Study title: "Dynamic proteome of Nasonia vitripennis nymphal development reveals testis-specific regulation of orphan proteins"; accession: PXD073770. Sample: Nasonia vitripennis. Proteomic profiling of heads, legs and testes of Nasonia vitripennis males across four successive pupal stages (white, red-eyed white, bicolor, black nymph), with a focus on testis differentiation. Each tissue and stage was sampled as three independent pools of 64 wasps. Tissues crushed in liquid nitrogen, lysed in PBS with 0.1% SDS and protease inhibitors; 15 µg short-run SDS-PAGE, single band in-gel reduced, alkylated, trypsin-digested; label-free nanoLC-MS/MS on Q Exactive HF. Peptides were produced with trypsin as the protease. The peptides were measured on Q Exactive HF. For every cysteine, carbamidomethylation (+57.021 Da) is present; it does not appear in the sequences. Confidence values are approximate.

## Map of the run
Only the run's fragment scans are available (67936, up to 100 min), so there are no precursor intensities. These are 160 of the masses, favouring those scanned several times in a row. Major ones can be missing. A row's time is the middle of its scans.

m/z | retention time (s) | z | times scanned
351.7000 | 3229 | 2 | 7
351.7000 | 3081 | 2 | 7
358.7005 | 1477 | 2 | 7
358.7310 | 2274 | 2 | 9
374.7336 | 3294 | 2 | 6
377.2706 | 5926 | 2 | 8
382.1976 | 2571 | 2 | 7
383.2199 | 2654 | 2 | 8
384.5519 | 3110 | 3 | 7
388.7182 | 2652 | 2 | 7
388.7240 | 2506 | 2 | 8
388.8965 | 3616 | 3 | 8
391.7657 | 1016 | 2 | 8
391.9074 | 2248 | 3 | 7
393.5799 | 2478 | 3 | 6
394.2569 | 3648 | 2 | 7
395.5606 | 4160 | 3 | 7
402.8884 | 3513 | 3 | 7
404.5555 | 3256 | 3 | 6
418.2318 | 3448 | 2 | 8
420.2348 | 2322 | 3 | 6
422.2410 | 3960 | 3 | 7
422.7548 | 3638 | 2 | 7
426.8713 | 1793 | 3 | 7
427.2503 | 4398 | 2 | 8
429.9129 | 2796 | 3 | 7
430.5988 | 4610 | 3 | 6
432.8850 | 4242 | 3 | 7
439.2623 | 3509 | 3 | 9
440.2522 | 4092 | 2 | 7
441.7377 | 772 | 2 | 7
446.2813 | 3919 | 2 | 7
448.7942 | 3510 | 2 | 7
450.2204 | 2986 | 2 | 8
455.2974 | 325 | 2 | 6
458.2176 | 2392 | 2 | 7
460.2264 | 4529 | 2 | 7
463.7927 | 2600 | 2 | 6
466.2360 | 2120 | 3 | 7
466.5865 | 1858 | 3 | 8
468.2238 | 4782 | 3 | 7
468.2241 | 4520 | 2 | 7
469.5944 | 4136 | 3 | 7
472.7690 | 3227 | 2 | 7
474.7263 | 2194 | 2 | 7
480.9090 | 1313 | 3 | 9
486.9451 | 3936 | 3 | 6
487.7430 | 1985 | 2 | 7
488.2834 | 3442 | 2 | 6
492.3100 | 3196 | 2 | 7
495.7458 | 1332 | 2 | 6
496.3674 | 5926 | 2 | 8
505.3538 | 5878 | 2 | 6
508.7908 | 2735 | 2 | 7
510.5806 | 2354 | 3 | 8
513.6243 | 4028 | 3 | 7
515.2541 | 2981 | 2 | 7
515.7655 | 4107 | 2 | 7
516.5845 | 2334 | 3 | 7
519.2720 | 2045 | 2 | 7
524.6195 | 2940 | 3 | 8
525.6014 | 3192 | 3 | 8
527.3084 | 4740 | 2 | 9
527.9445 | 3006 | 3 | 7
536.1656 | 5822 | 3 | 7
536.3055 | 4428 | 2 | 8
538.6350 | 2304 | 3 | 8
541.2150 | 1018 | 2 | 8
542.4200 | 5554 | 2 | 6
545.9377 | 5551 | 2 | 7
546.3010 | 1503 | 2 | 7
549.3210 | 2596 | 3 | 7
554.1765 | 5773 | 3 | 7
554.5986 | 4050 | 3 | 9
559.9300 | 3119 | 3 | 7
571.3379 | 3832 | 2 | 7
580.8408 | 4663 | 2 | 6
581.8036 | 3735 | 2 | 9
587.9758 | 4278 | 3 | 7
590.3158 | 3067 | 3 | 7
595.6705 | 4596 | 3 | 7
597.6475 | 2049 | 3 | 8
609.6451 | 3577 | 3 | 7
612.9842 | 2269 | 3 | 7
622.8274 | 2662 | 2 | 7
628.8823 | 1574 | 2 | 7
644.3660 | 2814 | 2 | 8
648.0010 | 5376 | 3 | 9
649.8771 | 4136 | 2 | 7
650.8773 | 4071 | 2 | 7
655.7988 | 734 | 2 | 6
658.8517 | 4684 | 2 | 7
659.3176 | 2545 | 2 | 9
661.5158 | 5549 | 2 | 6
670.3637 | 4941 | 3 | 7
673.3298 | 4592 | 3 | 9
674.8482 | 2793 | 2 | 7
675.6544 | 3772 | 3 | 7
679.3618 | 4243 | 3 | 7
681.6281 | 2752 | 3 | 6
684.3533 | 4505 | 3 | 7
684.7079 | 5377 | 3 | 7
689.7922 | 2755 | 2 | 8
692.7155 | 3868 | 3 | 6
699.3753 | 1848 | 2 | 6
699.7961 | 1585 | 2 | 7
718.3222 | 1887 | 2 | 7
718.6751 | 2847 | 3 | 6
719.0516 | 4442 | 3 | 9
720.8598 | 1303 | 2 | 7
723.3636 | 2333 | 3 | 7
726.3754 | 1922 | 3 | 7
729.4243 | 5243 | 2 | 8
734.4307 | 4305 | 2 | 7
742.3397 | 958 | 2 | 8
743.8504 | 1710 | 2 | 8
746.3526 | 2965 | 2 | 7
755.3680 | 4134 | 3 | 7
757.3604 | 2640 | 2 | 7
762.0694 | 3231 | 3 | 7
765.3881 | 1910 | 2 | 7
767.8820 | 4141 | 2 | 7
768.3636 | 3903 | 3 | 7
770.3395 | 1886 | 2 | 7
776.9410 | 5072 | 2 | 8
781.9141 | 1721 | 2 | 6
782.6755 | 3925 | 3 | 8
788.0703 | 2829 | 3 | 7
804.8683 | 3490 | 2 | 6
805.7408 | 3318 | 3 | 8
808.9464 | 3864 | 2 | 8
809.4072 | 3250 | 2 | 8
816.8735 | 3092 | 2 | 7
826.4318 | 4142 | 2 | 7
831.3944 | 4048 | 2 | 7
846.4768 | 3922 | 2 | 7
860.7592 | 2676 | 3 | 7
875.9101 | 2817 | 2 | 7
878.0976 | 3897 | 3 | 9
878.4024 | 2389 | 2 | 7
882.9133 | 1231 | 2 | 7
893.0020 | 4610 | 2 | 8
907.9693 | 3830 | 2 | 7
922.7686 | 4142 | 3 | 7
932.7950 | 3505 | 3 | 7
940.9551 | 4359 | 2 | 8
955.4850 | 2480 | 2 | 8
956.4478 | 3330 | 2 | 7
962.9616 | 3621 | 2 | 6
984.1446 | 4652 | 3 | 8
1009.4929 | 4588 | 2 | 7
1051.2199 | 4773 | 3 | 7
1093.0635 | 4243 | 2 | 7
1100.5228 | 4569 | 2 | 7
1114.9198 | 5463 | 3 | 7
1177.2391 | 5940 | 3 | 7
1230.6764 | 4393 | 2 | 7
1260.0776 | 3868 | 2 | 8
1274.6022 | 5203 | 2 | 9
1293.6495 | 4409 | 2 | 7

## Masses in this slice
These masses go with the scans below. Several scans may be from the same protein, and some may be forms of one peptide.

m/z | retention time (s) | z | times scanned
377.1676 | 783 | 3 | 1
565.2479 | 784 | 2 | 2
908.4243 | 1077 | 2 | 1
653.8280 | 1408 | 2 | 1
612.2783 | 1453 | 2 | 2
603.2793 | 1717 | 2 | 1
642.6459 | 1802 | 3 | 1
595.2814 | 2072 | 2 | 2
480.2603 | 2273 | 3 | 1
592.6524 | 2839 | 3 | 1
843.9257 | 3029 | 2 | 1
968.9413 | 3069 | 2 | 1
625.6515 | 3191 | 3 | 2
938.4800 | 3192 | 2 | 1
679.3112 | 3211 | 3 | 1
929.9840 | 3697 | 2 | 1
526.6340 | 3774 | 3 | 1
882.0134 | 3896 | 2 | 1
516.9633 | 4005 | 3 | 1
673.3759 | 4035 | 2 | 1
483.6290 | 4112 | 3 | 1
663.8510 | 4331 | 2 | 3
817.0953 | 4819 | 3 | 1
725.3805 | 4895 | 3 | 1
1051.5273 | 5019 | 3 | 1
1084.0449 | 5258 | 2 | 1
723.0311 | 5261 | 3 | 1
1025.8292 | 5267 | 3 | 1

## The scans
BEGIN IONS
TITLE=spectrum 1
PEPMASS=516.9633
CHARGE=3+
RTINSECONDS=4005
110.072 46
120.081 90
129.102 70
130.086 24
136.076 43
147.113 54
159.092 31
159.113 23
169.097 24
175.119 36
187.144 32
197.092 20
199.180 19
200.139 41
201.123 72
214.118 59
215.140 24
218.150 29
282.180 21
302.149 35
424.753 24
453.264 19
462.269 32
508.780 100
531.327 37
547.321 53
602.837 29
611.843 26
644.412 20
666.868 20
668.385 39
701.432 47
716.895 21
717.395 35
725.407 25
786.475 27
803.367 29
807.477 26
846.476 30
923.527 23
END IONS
Putative IDs:
1) VNIEGLHNVIELAK, very strong, 99%
From: L-threonine 3-dehydrogenase, mitochondrial (A0A7M7H6R8)
Peak labels:
110.072	Imm-H
129.102	y1-H2O
130.086	y1-NH3
147.113	y1
197.092	b2-NH3
200.139	y2-H2O
201.123	y2-NH3
214.118	b2
218.150	y2
453.264	y8-H2O++
462.269	y8++
547.321	y10++
602.837	y11-H2O++
611.843	y11++
668.385	y12++
716.895	y13-NH3++
717.395	y13-NH3++ M+1
725.407	y13++
786.475	y7
923.527	y8

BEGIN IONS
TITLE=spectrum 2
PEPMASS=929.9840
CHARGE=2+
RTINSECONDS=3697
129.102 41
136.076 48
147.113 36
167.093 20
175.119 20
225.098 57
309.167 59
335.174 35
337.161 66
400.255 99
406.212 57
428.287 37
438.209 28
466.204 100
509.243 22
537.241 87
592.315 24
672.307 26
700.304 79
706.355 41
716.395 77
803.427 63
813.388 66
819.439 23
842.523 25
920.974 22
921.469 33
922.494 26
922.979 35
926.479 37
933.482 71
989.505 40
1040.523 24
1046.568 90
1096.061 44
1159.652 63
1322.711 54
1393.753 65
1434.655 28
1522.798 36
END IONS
Putative IDs:
1) AAGHEAYIININSVAGMK, strong, 90%
From: Uncharacterized protein (A0A7M7G7X2)
Peak labels:
129.102	y1-H2O
136.076	Imm-Y
147.113	y1
309.167	a4
335.174	y3
337.161	b4
406.212	y4
438.209	a5
466.204	b5
509.243	a6
537.241	b6
592.315	y6
672.307	a7
700.304	b7
706.355	y7
813.388	b8
819.439	y8
920.974	precursor-H2O++
921.469	precursor-NH3++
926.479	b9
933.482	y9
1040.523	b10
1046.568	y10
1159.652	y11
1322.711	y12
1393.753	y13
1522.798	y14

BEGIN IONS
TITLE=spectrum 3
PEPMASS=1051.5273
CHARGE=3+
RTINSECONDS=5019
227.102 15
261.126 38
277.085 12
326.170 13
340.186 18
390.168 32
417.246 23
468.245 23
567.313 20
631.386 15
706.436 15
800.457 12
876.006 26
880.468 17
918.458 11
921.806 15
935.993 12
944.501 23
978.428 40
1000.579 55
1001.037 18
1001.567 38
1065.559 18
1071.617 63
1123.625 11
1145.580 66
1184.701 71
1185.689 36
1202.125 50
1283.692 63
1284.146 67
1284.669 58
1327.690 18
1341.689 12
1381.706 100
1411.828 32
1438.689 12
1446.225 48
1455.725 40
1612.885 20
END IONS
Putative IDs: none found
A peptide near this m/z would explain some peaks: STYPELQVIAGNVVTIAQAK (2+), giving y4 417.246, b8 918.458, y10 1000.579, y11 1071.617, y12 1184.701, y14 1411.828

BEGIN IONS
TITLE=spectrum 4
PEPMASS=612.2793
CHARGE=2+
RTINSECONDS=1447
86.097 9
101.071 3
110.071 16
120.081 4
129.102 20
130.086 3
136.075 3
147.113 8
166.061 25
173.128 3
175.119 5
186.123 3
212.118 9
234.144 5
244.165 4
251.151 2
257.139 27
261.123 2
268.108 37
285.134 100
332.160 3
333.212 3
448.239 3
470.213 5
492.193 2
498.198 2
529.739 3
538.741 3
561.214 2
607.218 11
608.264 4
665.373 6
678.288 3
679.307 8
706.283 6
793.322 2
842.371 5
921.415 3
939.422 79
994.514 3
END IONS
Putative IDs:
1) FHPYACDVSK, very strong, 99%
From: Uncharacterized protein (A0A7M7G7X2)
Peak labels:
110.071	Imm-H
120.081	Imm-F
129.102	y1-H2O
130.086	y1-NH3
136.075	Imm-Y
147.113	y1
234.144	y2
257.139	a2
261.123	int. PY
285.134	b2
332.160	int. PYA
333.212	y3
448.239	y4
470.213	y8++
492.193	int. PYAC
529.739	y9-H2O++
538.741	y9++
607.218	int. PYACD
608.264	y5
679.307	y6
706.283	int. PYACDV
842.371	y7
921.415	y8-H2O
939.422	y8

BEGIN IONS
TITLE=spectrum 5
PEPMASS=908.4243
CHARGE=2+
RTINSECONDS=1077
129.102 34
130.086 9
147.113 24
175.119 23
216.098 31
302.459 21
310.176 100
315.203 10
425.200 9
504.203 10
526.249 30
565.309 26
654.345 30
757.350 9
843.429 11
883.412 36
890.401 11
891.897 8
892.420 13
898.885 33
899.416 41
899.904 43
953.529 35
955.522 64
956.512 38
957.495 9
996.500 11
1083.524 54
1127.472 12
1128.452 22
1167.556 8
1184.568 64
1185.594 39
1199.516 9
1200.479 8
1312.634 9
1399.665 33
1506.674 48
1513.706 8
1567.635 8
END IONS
Putative IDs:
1) SGASNSQTSLNDKTDYK, very strong, 99%
From: Myosin-IA (100122677, A0A7M7QSM4)
Peak labels:
129.102	y1-H2O
130.086	y1-NH3
147.113	y1
216.098	b3
310.176	y2
425.200	y3
504.203	b6
526.249	y4
654.345	y5
757.350	y13++
883.412	y7
899.416	precursor-H2O++
899.904	precursor-NH3++
996.500	y8
1083.524	y9
1167.556	y10-NH3
1184.568	y10
1312.634	y11
1399.665	y12
1506.674	b15
1513.706	y13

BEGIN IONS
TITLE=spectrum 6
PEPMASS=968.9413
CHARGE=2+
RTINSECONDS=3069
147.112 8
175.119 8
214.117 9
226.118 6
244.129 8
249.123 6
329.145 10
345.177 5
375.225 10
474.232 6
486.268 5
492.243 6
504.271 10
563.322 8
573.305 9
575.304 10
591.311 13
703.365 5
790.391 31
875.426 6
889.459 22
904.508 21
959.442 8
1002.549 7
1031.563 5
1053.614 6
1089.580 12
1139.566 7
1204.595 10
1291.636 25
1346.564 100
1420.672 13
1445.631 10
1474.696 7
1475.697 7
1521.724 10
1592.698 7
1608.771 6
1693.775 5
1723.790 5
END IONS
Putative IDs:
1) DKTFVPYTEACYEASR, strong, 90%
From: Vitellogenin domain-containing protein (A0A7M7G105)
Peak labels:
175.119	y1
226.118	b2-H2O
244.129	b2
345.177	b3
474.232	b4-H2O
492.243	b4
573.305	b5-H2O
591.311	b5
1346.564	y11
1445.631	y12
1592.698	y13

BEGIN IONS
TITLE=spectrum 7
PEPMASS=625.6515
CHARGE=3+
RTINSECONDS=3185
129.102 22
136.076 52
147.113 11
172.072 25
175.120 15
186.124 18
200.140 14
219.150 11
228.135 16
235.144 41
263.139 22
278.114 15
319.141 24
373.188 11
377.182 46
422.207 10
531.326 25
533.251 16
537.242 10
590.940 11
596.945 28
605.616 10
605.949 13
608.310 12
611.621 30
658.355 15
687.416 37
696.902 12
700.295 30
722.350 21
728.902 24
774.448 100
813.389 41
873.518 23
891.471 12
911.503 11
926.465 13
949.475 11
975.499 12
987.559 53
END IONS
Relative to scan 2, this peptide measures about 15.98 Da heavier. Recurring here: that scan's b6, b8, b9 and y1. Shifted by that mass: that scan's y7 to 722.350, y9 to 949.475.
Putative IDs:
1) AAGHEAYIININSVAGM[Oxidation]K, strong, 90%
From: Uncharacterized protein (A0A7M7G7X2)
Peak labels:
129.102	y1-H2O
136.076	Imm-Y
147.113	y1
228.135	int. VAG
422.207	y4
537.242	b6
608.310	y6
658.355	y7-CH4SO
722.350	y7
813.389	b8
926.465	b9
949.475	y9

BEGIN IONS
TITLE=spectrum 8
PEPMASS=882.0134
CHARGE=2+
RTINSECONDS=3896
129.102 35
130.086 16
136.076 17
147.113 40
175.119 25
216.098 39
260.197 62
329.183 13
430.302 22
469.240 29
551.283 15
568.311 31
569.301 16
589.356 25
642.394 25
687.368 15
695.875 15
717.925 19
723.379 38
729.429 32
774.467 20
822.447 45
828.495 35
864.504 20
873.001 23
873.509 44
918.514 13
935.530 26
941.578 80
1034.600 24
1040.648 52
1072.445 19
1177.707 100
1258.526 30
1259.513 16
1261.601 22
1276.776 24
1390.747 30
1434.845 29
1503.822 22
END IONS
Putative IDs:
1) NTLGTVHVLVNNAGILK, very strong, 99%
From: Uncharacterized protein (A0A7M7G7X2)
Peak labels:
129.102	y1-H2O
130.086	y1-NH3
147.113	y1
216.098	b2
260.197	y2
329.183	b3
430.302	y4
469.240	b5-H2O
568.311	b6-H2O
589.356	y11++
687.368	b14-NH3++
695.875	b14++
717.925	y14++
723.379	b7
729.429	y7
774.467	y15++
822.447	b8
828.495	y8
873.001	precursor-H2O++
873.509	precursor-H2O++ M+1
935.530	b9
941.578	y9
1034.600	b10
1040.648	y10
1177.707	y11
1276.776	y12
1390.747	b14
1434.845	y14
1503.822	b15

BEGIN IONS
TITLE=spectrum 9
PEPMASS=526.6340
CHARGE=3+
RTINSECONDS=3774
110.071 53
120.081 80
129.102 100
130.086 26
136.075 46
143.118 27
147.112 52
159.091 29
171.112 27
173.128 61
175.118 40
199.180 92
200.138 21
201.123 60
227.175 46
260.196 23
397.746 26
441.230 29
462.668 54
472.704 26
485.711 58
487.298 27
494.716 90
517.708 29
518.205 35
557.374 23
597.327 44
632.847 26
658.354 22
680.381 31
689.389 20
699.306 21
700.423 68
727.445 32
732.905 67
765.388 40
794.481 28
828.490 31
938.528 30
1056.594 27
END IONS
Putative IDs:
1) ISIAHENLPTELLK, very strong, 99%
From: Vitellogenin domain-containing protein (A0A7M7G105)
Peak labels:
110.071	Imm-H
129.102	y1-H2O
130.086	y1-NH3
147.112	y1
173.128	a2
201.123	b2
260.196	y2
597.327	y10++
632.847	y11++
680.381	y12-H2O++
689.389	y12++
700.423	y6
732.905	y13++
765.388	b7
1056.594	y9

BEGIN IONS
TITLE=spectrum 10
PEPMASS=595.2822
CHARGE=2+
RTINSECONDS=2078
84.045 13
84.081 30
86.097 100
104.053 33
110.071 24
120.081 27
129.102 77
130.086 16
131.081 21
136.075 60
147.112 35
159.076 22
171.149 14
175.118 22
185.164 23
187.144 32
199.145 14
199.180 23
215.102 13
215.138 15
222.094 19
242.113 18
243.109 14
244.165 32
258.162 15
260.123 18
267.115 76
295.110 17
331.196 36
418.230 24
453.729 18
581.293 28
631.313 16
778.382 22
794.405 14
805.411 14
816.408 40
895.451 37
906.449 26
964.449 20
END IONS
Putative IDs:
1) MYTNVYSPSK, very strong, 99%
From: Uncharacterized protein (A0A7M7G7X2)
Peak labels:
84.081	Imm-K-NH3
104.053	Imm-M
129.102	y1-H2O
130.086	y1-NH3
136.075	Imm-Y
147.112	y1
267.115	a2
295.110	b2
331.196	y3
418.230	y4
581.293	y5
794.405	y7
895.451	y8

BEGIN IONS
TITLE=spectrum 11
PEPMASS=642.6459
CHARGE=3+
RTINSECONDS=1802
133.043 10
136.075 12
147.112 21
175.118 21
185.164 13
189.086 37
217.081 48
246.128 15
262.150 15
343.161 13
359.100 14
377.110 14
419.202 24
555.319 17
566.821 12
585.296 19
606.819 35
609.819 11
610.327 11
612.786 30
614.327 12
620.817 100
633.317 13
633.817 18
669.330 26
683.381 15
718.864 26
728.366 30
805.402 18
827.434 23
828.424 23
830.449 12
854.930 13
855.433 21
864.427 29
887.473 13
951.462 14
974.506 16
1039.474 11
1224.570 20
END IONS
Putative IDs:
1) DTCIVISGESGSGKTEASK, strong, 90%
From: Myosin-IA (100122677, A0A7M7QSM4)
Peak labels:
133.043	Imm-C(cam)
147.112	y1
189.086	a2
217.081	b2
359.100	b3-H2O
377.110	b3
612.786	y13++
669.330	y14++
718.864	y15++
951.462	y10
1224.570	y13

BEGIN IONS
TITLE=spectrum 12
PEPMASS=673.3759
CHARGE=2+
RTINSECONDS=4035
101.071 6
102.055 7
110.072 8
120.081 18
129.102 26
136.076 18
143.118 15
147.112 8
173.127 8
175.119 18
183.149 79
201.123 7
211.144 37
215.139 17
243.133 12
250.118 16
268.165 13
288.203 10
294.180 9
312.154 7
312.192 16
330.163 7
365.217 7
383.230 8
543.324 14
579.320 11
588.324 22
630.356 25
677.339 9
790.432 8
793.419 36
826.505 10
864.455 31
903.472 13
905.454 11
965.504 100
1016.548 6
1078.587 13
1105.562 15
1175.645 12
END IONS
Putative IDs:
1) GIPITAYSPLGTR, very strong, 99%
From: NADP-dependent oxidoreductase domain-containing protein (100116672, A0A7M7G327)
Peak labels:
136.076	Imm-Y
143.118	a2
175.119	y1
183.149	int. IP-CO
211.144	int. IP
215.139	int. IT
268.165	b3
294.180	int. PIT-H2O
312.192	int. PIT
383.230	int. PITA
543.324	y5
579.320	y11-H2O++
588.324	y11++
630.356	y6
793.419	y7
864.455	y8
965.504	y9
1078.587	y10
1175.645	y11
Probable second peptide in the scan: LESLDLSGNMIR (2+), giving b2 243.133, y2 288.203, b3 330.163, y6 677.339, y8 905.454, y10 1105.562

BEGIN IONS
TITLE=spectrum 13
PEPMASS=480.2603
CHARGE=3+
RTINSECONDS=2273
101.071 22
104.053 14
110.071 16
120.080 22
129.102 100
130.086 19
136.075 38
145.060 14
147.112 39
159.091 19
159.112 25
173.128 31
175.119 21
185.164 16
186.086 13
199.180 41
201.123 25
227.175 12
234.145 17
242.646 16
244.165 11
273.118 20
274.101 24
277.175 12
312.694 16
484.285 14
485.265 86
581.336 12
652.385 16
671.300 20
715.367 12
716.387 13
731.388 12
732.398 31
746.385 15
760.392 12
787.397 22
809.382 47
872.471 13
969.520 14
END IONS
Putative IDs:
1) LVRDPASYNYIK, strong, 90%
From: Myosin-IA (100122677, A0A7M7QSM4)
Peak labels:
129.102	y1-H2O
130.086	y1-NH3
136.075	Imm-Y
147.112	y1
185.164	a2
242.646	b4++
484.285	b4
581.336	b5
787.397	y6
Probable second peptide in the scan: SGQVVPGYGHAVLR (3+), giving b2 145.060, y1 175.119, b3 273.118, y6 652.385, y8 872.471, y9 969.520

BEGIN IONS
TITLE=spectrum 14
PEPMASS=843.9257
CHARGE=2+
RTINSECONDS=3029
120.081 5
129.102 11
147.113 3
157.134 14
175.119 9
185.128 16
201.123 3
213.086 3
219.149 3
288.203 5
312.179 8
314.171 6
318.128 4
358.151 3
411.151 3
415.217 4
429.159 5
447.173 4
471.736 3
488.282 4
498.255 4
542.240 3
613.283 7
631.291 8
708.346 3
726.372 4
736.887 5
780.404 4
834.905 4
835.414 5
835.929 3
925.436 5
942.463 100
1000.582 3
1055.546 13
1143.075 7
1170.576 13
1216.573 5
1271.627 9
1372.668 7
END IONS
Putative IDs: no confident match

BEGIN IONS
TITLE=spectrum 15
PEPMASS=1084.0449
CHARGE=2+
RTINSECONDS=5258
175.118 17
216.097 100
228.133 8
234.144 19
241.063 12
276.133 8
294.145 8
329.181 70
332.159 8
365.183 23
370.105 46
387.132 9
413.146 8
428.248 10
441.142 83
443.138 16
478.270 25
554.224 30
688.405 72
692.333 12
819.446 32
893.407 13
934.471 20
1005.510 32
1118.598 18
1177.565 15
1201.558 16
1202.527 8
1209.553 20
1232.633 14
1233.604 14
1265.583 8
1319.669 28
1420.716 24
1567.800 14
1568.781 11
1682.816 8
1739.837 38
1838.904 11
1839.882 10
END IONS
Putative IDs:
1) TNIVGDFTSNLADMPILMSK, very strong, 99%
From: Uncharacterized protein (A0A7M7G7X2)
Peak labels:
216.097	b2
228.133	int. NI
234.144	y2
329.181	b3
365.183	y3
428.248	b4
478.270	y4
688.405	y6
819.446	y7
934.471	y8
1005.510	y9
1118.598	y10
1232.633	y11
1233.604	b12
1319.669	y12
1420.716	y13
1567.800	y14
1682.816	y15
1739.837	y16
1838.904	y17

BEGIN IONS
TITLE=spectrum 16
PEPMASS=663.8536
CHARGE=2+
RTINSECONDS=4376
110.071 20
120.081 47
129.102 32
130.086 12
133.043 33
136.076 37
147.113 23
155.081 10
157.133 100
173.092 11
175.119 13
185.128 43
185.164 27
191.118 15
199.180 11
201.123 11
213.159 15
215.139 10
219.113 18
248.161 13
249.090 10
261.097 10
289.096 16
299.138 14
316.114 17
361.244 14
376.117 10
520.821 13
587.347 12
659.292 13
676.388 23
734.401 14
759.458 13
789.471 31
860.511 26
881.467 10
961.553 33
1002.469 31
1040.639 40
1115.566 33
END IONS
Putative IDs:
1) FAM[Oxidation]TALSDILTK, very strong, 99%
From: Uncharacterized protein (A0A7M7G7X2)
Peak labels:
120.081	Imm-F
129.102	y1-H2O
130.086	y1-NH3
147.113	y1
191.118	a2
219.113	b2
248.161	y2
361.244	y3
676.388	y6
789.471	y7
860.511	y8
961.553	y9

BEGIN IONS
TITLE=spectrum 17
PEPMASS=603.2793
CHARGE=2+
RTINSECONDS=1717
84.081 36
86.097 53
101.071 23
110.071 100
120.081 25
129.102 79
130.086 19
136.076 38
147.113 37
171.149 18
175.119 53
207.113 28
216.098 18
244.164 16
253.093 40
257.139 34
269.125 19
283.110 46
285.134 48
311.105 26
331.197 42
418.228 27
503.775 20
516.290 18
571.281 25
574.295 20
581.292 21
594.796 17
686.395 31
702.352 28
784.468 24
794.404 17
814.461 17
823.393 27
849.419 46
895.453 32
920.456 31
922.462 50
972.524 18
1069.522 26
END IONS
Against scan 10, this peptide measures about 15.99 Da heavier. Shared peaks include that scan's y1, y3, y4, y5, y7 and y8. Moved by the same mass: that scan's b2 to 311.105.
Putative IDs:
1) M[Oxidation]YTNVYSPSK, very strong, 99%
From: Uncharacterized protein (A0A7M7G7X2)
Peak labels:
84.081	Imm-K-NH3
129.102	y1-H2O
130.086	y1-NH3
136.076	Imm-Y
147.113	y1
283.110	a2
311.105	b2
331.197	y3
418.228	y4
571.281	precursor-CH4SO++
581.292	y5
794.404	y7
895.453	y8

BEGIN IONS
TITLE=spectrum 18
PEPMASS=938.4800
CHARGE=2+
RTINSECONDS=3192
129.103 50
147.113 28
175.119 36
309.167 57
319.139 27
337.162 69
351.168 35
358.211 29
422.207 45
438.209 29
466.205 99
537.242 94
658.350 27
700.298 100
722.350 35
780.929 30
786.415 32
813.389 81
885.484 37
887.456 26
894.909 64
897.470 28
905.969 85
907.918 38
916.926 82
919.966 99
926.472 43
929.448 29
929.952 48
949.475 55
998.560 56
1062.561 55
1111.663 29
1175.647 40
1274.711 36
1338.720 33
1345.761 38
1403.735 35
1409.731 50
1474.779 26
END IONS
Putative IDs:
1) AAGHEAYIININSVAGM[Oxidation]K selected as M+1, very strong, 99%
From: Uncharacterized protein (A0A7M7G7X2)
Peak labels:
129.103	y1-H2O
147.113	y1
309.167	a4
337.162	b4
351.168	y3
358.211	y4-CH4SO
422.207	y4
438.209	a5
466.205	b5
537.242	b6
658.350	y7-CH4SO
700.298	b7
722.350	y7
813.389	b8
885.484	y9-CH4SO
905.969	precursor-CH4SO++
926.472	b9
949.475	y9
998.560	y10-CH4SO
1062.561	y10
1175.647	y11
1274.711	y12-CH4SO
1338.720	y12
1409.731	y13

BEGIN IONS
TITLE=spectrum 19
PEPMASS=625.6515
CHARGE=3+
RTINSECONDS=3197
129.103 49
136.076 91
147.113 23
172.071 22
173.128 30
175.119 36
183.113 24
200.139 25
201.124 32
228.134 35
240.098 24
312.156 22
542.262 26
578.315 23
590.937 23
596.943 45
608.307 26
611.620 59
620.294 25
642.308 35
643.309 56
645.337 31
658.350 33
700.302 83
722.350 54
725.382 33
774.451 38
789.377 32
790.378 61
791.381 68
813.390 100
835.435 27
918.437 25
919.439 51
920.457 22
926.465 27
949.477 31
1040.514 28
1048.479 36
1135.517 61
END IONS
The same precursor as scan 7 and at about the same time. The peaks in common include that scan's b8, b9, y1, y6, y7 and y9.
Putative IDs:
1) AAGHEAYIININSVAGM[Oxidation]K, strong, 90%
From: Uncharacterized protein (A0A7M7G7X2)
Peak labels:
129.103	y1-H2O
136.076	Imm-Y
147.113	y1
228.134	int. VAG
608.307	y6
658.350	y7-CH4SO
700.302	b7
722.350	y7
813.390	b8
835.435	y8
926.465	b9
949.477	y9
1040.514	b10

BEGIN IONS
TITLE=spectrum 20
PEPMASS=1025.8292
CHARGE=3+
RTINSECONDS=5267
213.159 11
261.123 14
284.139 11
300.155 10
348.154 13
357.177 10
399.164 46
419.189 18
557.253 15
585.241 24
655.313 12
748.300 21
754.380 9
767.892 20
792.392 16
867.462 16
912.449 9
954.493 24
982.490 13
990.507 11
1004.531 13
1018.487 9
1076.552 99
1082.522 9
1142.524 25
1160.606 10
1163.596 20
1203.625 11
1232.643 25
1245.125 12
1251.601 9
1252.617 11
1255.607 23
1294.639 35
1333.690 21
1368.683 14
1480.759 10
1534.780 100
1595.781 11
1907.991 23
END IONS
Putative IDs:
1) EGIAWQNIEYFNNQIICDLVEQNHK, strong, 90%
From: Myosin-IA (100122677, A0A7M7QSM4)
Peak labels:
300.155	b3
655.313	y5
754.380	y6
867.462	y7
912.449	b8
982.490	y8
1082.522	y17++
1142.524	y9
1251.601	y20-NH3++
1255.607	y10
1368.683	y11
Probable second peptide in the scan: VILQDFTGVPAVVDFAAMR (2+), giving b2 213.159, y10 1076.552, y12 1232.643, y13 1333.690, y14 1480.759, y15 1595.781

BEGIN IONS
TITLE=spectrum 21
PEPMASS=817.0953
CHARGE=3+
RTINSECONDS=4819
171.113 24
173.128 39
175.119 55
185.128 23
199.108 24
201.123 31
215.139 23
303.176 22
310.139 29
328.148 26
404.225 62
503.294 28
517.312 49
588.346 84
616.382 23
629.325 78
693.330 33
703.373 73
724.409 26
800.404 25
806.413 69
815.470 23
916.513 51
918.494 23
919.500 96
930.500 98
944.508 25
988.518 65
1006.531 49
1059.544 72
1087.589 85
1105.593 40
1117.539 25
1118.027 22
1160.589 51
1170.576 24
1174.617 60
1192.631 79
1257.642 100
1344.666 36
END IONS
Putative IDs:
1) ALNDAAHLLSVSPTELNDALTQR, very strong, 99%
From: Myosin-IA (100122677, A0A7M7QSM4)
Peak labels:
171.113	int. PT-CO
173.128	int. LS-CO
175.119	y1
185.128	b2
199.108	int. PT
201.123	int. LS
215.139	int. LT
303.176	y2
310.139	int. PTE-H2O
328.148	int. PTE
404.225	y3
517.312	y4
588.346	y5
629.325	y11++
693.330	b7
703.373	y6
806.413	b8
919.500	b9
930.500	y8
988.518	b10-H2O
1006.531	b10
1059.544	y9
1087.589	b11-H2O
1105.593	b11
1160.589	y10
1174.617	b12-H2O
1192.631	b12
1257.642	y11
1344.666	y12

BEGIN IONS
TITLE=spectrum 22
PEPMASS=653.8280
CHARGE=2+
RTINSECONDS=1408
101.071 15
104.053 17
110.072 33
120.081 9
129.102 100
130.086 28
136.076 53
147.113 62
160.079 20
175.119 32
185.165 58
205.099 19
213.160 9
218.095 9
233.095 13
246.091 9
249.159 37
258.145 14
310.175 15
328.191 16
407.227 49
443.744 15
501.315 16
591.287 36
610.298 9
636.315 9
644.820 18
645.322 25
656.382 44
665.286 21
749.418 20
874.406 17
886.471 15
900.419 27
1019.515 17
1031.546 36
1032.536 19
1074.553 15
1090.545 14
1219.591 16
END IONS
Putative IDs:
1) MTSTHTQLPYK, very strong, 99%
From: Transmembrane 9 superfamily member (100114251, A0A7M7GHJ4)
Peak labels:
101.071	Imm-Q
104.053	Imm-M
110.072	Imm-H
129.102	y1-H2O
130.086	y1-NH3
136.076	Imm-Y
147.113	y1
205.099	a2
233.095	b2
310.175	y2
407.227	y3
443.744	y7++
644.820	precursor-H2O++
645.322	precursor-H2O++ M+1
749.418	y6
886.471	y7
900.419	b8
1074.553	y9

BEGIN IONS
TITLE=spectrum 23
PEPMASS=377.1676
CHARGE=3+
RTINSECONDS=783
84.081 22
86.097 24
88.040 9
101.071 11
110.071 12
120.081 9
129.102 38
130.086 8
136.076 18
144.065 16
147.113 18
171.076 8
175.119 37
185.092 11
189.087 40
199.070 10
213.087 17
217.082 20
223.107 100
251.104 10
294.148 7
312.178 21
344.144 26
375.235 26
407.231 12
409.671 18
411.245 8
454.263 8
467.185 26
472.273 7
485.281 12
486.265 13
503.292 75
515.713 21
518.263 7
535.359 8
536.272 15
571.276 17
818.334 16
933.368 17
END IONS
Putative IDs:
1) VPDSCCVHR, very strong, 99%
From: Tetraspanin (A0A7M7IQK9)
Peak labels:
88.040	Imm-D
110.071	Imm-H
175.119	y1
294.148	b3-H2O
312.178	y2
344.144	y8+++
409.671	y6++
411.245	y3
467.185	y7++
515.713	y8++
571.276	y4
818.334	y6
933.368	y7

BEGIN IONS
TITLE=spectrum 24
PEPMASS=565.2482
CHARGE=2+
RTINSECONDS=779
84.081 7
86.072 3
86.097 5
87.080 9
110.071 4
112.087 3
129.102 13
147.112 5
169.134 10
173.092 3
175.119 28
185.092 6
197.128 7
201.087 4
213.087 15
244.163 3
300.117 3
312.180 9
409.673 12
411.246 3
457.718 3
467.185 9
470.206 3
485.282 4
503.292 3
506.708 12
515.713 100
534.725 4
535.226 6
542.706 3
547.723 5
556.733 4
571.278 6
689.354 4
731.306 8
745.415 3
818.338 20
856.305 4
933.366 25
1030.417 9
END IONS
The same neutral mass as scan 23, at another charge and at about the same time. The peaks in common include scan 23's y2, y3, y4, y6, y6++, y7, y7++ and y8++.
Putative IDs:
1) VPDSCCVHR, very strong, 99%
From: Tetraspanin (A0A7M7IQK9)
Peak labels:
110.071	Imm-H
112.087	Imm-R-NH3
169.134	a2
175.119	y1
185.092	int. PD-CO
197.128	b2
213.087	int. PD
300.117	int. PDS
312.180	y2
409.673	y6++
411.246	y3
467.185	y7++
506.708	y8-H2O++
515.713	y8++
556.733	precursor-NH3++
571.278	y4
731.306	y5
818.338	y6
933.366	y7
1030.417	y8

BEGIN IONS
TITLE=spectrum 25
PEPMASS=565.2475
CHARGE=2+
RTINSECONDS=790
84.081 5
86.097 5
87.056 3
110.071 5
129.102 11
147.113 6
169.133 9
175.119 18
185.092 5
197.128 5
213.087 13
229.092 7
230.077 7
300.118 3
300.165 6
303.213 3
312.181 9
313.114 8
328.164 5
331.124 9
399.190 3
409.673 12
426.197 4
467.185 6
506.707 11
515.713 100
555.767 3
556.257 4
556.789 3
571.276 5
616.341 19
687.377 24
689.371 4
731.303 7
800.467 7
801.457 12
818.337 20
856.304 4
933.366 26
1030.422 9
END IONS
The same neutral mass as scan 23, in a different charge state and at about the same time. Shared peaks include that scan's y1, y2, y4, y6, y6++, y7, y7++ and y8++.
Putative IDs:
1) VPDSCCVHR, very strong, 99%
From: Tetraspanin (A0A7M7IQK9)
Peak labels:
110.071	Imm-H
169.133	a2
175.119	y1
185.092	int. PD-CO
197.128	b2
213.087	int. PD
300.118	int. PDS
312.181	y2
399.190	b4
409.673	y6++
467.185	y7++
506.707	y8-H2O++
515.713	y8++
571.276	y4
731.303	y5
818.337	y6
933.366	y7
1030.422	y8
Probable second peptide in the scan: DNTIAPSEKR (2+), giving b2 230.077, y2 303.213, b3 331.124, y5 616.341, y6 687.377, y7 800.467

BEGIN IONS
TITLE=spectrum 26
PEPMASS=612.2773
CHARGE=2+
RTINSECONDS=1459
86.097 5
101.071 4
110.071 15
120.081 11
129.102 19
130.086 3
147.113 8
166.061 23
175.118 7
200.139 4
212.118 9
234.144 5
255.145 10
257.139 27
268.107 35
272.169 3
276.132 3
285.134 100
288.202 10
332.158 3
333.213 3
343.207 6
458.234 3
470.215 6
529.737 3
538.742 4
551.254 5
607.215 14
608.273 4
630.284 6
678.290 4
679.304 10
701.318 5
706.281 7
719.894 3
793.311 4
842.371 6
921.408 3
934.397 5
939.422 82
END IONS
Same precursor as scan 4 and at about the same time. Shared peaks include that scan's y2, y3, y5, y6, y7, y8, y8++ and y9++.
Putative IDs:
1) FHPYACDVSK, very strong, 99%
From: Uncharacterized protein (A0A7M7G7X2)
Peak labels:
110.071	Imm-H
120.081	Imm-F
129.102	y1-H2O
130.086	y1-NH3
147.113	y1
234.144	y2
257.139	a2
285.134	b2
332.158	int. PYA
333.213	y3
470.215	y8++
529.737	y9-H2O++
538.742	y9++
607.215	int. PYACD
608.273	y5
679.304	y6
706.281	int. PYACDV
842.371	y7
921.408	y8-H2O
939.422	y8

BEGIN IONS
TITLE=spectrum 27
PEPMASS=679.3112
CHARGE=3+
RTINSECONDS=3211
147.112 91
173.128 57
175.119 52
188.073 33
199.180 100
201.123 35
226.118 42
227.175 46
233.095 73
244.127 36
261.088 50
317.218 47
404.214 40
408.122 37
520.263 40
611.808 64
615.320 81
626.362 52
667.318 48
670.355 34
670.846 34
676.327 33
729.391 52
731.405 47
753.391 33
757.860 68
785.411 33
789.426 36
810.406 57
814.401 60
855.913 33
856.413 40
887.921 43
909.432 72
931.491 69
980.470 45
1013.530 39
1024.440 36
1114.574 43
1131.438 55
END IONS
Putative IDs: no peptide assigned

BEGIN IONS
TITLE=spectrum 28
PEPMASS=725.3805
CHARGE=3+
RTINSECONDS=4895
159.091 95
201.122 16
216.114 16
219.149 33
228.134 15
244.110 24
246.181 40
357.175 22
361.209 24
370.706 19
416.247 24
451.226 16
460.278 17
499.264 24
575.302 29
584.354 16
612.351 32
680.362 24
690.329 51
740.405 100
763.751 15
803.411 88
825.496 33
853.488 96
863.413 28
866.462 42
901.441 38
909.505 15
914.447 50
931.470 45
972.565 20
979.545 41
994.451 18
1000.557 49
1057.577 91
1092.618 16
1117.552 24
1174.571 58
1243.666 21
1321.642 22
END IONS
Putative IDs:
1) IRDNIQLFGWQLDDVDVK, very strong, 99%
From: NADP-dependent oxidoreductase domain-containing protein (100116672, A0A7M7G327)
Peak labels:
159.091	Imm-W
216.114	int. GW-CO
244.110	int. GW
246.181	y2
361.209	y3
370.706	b6++
460.278	y4
499.264	b4
575.302	y5
584.354	a5
612.351	b5
690.329	y6
740.405	b6
803.411	y7
825.496	a7
853.488	b7
914.447	y8-NH3
931.470	y8
972.565	a8
1000.557	b8
1057.577	b9
1117.552	y9
1174.571	y10
1243.666	b10
1321.642	y11
Probable second peptide in the scan: AGVEILSVGSEFIK (2+), giving b3 228.134, b4 357.175, y6 680.362, y8 866.462, y9 979.545

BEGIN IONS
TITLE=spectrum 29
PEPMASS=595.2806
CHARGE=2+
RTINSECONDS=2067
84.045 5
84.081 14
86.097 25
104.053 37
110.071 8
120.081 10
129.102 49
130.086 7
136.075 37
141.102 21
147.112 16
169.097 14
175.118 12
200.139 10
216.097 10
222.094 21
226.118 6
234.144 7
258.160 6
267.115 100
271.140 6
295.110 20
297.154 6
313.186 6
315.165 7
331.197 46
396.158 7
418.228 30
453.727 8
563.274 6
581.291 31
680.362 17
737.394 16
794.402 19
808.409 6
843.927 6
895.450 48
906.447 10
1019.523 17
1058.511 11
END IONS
Same precursor as scan 10 and at about the same time. The peaks in common include that scan's b2, y1, y3, y4, y5, y7 and y8.
Putative IDs:
1) MYTNVYSPSK, very strong, 99%
From: Uncharacterized protein (A0A7M7G7X2)
Peak labels:
84.081	Imm-K-NH3
104.053	Imm-M
129.102	y1-H2O
130.086	y1-NH3
136.075	Imm-Y
147.112	y1
216.097	int. TN
234.144	y2
267.115	a2
295.110	b2
297.154	int. TNV-H2O
313.186	y3-H2O
315.165	int. TNV
331.197	y3
396.158	b3
418.228	y4
581.291	y5
680.362	y6
794.402	y7
895.450	y8
1058.511	y9

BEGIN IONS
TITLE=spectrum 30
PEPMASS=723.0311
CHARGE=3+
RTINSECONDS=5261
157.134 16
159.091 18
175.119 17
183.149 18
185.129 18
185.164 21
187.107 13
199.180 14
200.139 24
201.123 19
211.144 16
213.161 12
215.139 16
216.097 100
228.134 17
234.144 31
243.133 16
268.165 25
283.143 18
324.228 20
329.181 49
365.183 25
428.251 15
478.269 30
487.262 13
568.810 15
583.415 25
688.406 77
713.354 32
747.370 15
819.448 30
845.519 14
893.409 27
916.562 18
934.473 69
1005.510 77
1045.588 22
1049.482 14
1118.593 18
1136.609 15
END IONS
Same neutral mass as scan 15, in a different charge state and at about the same time. The peaks in common include that scan's y2, y3, y4, y6, y7, y8, y9 and y10.
Putative IDs:
1) TNIVGDFTSNLADMPILMSK, very strong, 99%
From: Uncharacterized protein (A0A7M7G7X2)
Peak labels:
157.134	int. LA-CO
183.149	int. PI-CO
185.129	int. LA
185.164	int. IV-CO
200.139	int. NI-CO
211.144	int. PI
213.161	int. IV
216.097	b2
228.134	int. NI
234.144	y2
324.228	int. PIL
329.181	b3
365.183	y3
428.251	b4
478.269	y4
688.406	y6
747.370	b7
819.448	y7
934.473	y8
1005.510	y9
1049.482	b10
1118.593	y10

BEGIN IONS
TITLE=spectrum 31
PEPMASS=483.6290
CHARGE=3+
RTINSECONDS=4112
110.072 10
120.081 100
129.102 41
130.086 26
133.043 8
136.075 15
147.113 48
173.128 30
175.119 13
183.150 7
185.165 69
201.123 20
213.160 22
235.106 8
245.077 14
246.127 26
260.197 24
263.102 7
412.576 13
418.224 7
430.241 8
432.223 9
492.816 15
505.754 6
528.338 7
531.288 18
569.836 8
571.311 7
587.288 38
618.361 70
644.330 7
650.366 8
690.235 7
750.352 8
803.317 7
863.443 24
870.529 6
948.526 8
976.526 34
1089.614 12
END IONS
Putative IDs:
1) IVPFRGEYLLLK selected as M+1, moderate, 80%
From: L-2-hydroxyglutarate dehydrogenase, mitochondrial (100115746, A0A7M7QWV4), if the peptide is right
Peak labels:
120.081	Imm-F
129.102	y1-H2O
130.086	y1-NH3
136.075	Imm-Y
147.113	y1
185.165	a2
213.160	b2
260.197	y2
412.576	y10+++
569.836	y9++
618.361	y10++
750.352	int. PFRGEY

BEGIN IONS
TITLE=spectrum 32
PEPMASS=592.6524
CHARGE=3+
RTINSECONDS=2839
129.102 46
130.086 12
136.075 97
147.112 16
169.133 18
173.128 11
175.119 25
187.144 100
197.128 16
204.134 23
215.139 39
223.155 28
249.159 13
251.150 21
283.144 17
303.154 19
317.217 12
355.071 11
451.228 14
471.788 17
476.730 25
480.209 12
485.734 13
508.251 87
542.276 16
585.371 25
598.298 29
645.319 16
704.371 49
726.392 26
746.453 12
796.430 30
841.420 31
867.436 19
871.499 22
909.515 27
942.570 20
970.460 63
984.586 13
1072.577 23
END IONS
Putative IDs:
1) HIDAAPVYLNEHVIGK, very strong, 99%
From: NADP-dependent oxidoreductase domain-containing protein (100116672, A0A7M7G327)
Peak labels:
129.102	y1-H2O
130.086	y1-NH3
136.075	Imm-Y
147.112	y1
169.133	int. PV-CO
197.128	int. PV
204.134	y2
223.155	a2
251.150	b2
303.154	b6++
317.217	y3
508.251	b5
704.371	b7
796.430	y7
867.436	b8
909.515	y8
1072.577	y9

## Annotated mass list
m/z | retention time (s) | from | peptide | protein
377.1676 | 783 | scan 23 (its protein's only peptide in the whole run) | VPDSCCVHR | Tetraspanin (A0A7M7IQK9) (rests on one peptide)
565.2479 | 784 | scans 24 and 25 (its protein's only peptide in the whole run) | VPDSCCVHR | Tetraspanin (A0A7M7IQK9) (rests on one peptide)
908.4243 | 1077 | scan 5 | SGASNSQTSLNDKTDYK | Myosin-IA (A0A7M7QSM4)
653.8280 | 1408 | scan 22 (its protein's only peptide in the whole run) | MTSTHTQLPYK | Transmembrane 9 superfamily member (A0A7M7GHJ4) (rests on one peptide)
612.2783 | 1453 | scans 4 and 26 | FHPYACDVSK | Uncharacterized protein (A0A7M7G7X2)
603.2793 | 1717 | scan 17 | M[Oxidation]YTNVYSPSK | Uncharacterized protein (A0A7M7G7X2)
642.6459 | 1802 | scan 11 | DTCIVISGESGSGKTEASK | Myosin-IA (A0A7M7QSM4)
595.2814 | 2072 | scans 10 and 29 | MYTNVYSPSK | Uncharacterized protein (A0A7M7G7X2)
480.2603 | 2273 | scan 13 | LVRDPASYNYIK | Myosin-IA (A0A7M7QSM4)
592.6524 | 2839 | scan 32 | HIDAAPVYLNEHVIGK | NADP-dependent oxidoreductase domain-containing protein (A0A7M7G327)
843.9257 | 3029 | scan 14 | unassigned | -
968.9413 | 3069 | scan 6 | DKTFVPYTEACYEASR | Vitellogenin domain-containing protein (A0A7M7G105)
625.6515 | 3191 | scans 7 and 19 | AAGHEAYIININSVAGM[Oxidation]K | Uncharacterized protein (A0A7M7G7X2)
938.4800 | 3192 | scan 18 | AAGHEAYIININSVAGM[Oxidation]K selected as M+1 | Uncharacterized protein (A0A7M7G7X2)
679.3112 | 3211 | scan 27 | unassigned | -
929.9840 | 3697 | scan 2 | AAGHEAYIININSVAGMK | Uncharacterized protein (A0A7M7G7X2)
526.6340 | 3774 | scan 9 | ISIAHENLPTELLK | Vitellogenin domain-containing protein (A0A7M7G105)
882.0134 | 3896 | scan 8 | NTLGTVHVLVNNAGILK | Uncharacterized protein (A0A7M7G7X2)
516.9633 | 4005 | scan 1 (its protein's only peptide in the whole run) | VNIEGLHNVIELAK | L-threonine 3-dehydrogenase, mitochondrial (A0A7M7H6R8) (rests on one peptide)
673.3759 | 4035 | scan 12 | GIPITAYSPLGTR | NADP-dependent oxidoreductase domain-containing protein (A0A7M7G327)
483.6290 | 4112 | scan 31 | IVPFRGEYLLLK selected as M+1 (uncertain) | L-2-hydroxyglutarate dehydrogenase, mitochondrial (A0A7M7QWV4), if the peptide is right
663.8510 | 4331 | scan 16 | FAM[Oxidation]TALSDILTK | Uncharacterized protein (A0A7M7G7X2)
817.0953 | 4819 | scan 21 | ALNDAAHLLSVSPTELNDALTQR | Myosin-IA (A0A7M7QSM4)
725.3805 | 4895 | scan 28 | IRDNIQLFGWQLDDVDVK | NADP-dependent oxidoreductase domain-containing protein (A0A7M7G327)
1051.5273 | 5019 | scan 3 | unassigned | -
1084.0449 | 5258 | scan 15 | TNIVGDFTSNLADMPILMSK | Uncharacterized protein (A0A7M7G7X2)
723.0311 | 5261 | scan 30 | TNIVGDFTSNLADMPILMSK | Uncharacterized protein (A0A7M7G7X2)
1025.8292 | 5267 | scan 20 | EGIAWQNIEYFNNQIICDLVEQNHK | Myosin-IA (A0A7M7QSM4)

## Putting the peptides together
- Scans 2, 4, 7, 8, 10, 15, 16, 17, 18, 19, 26, 29 and 30: 6 peptides of Uncharacterized protein (A0A7M7G7X2). These scans cover residues 56-65, 78-94, 130-147, 159-180 and 199-218 of its 248 residues.
- Scans 5, 11, 13, 20 and 21: 5 peptides of Myosin-IA (100122677, A0A7M7QSM4). These scans cover residues 93-111, 219-247, 295-317 and 425-449 of its 1019 residues.
- Scans 6 and 9: 2 peptides of Vitellogenin domain-containing protein (A0A7M7G105). These scans cover residues 1169-1184 and 1194-1207 of its 1436 residues.
- Scans 12, 28 and 32: 3 peptides of NADP-dependent oxidoreductase domain-containing protein (100116672, A0A7M7G327). These scans cover residues 46-61, 208-220 and 277-294 of its 326 residues.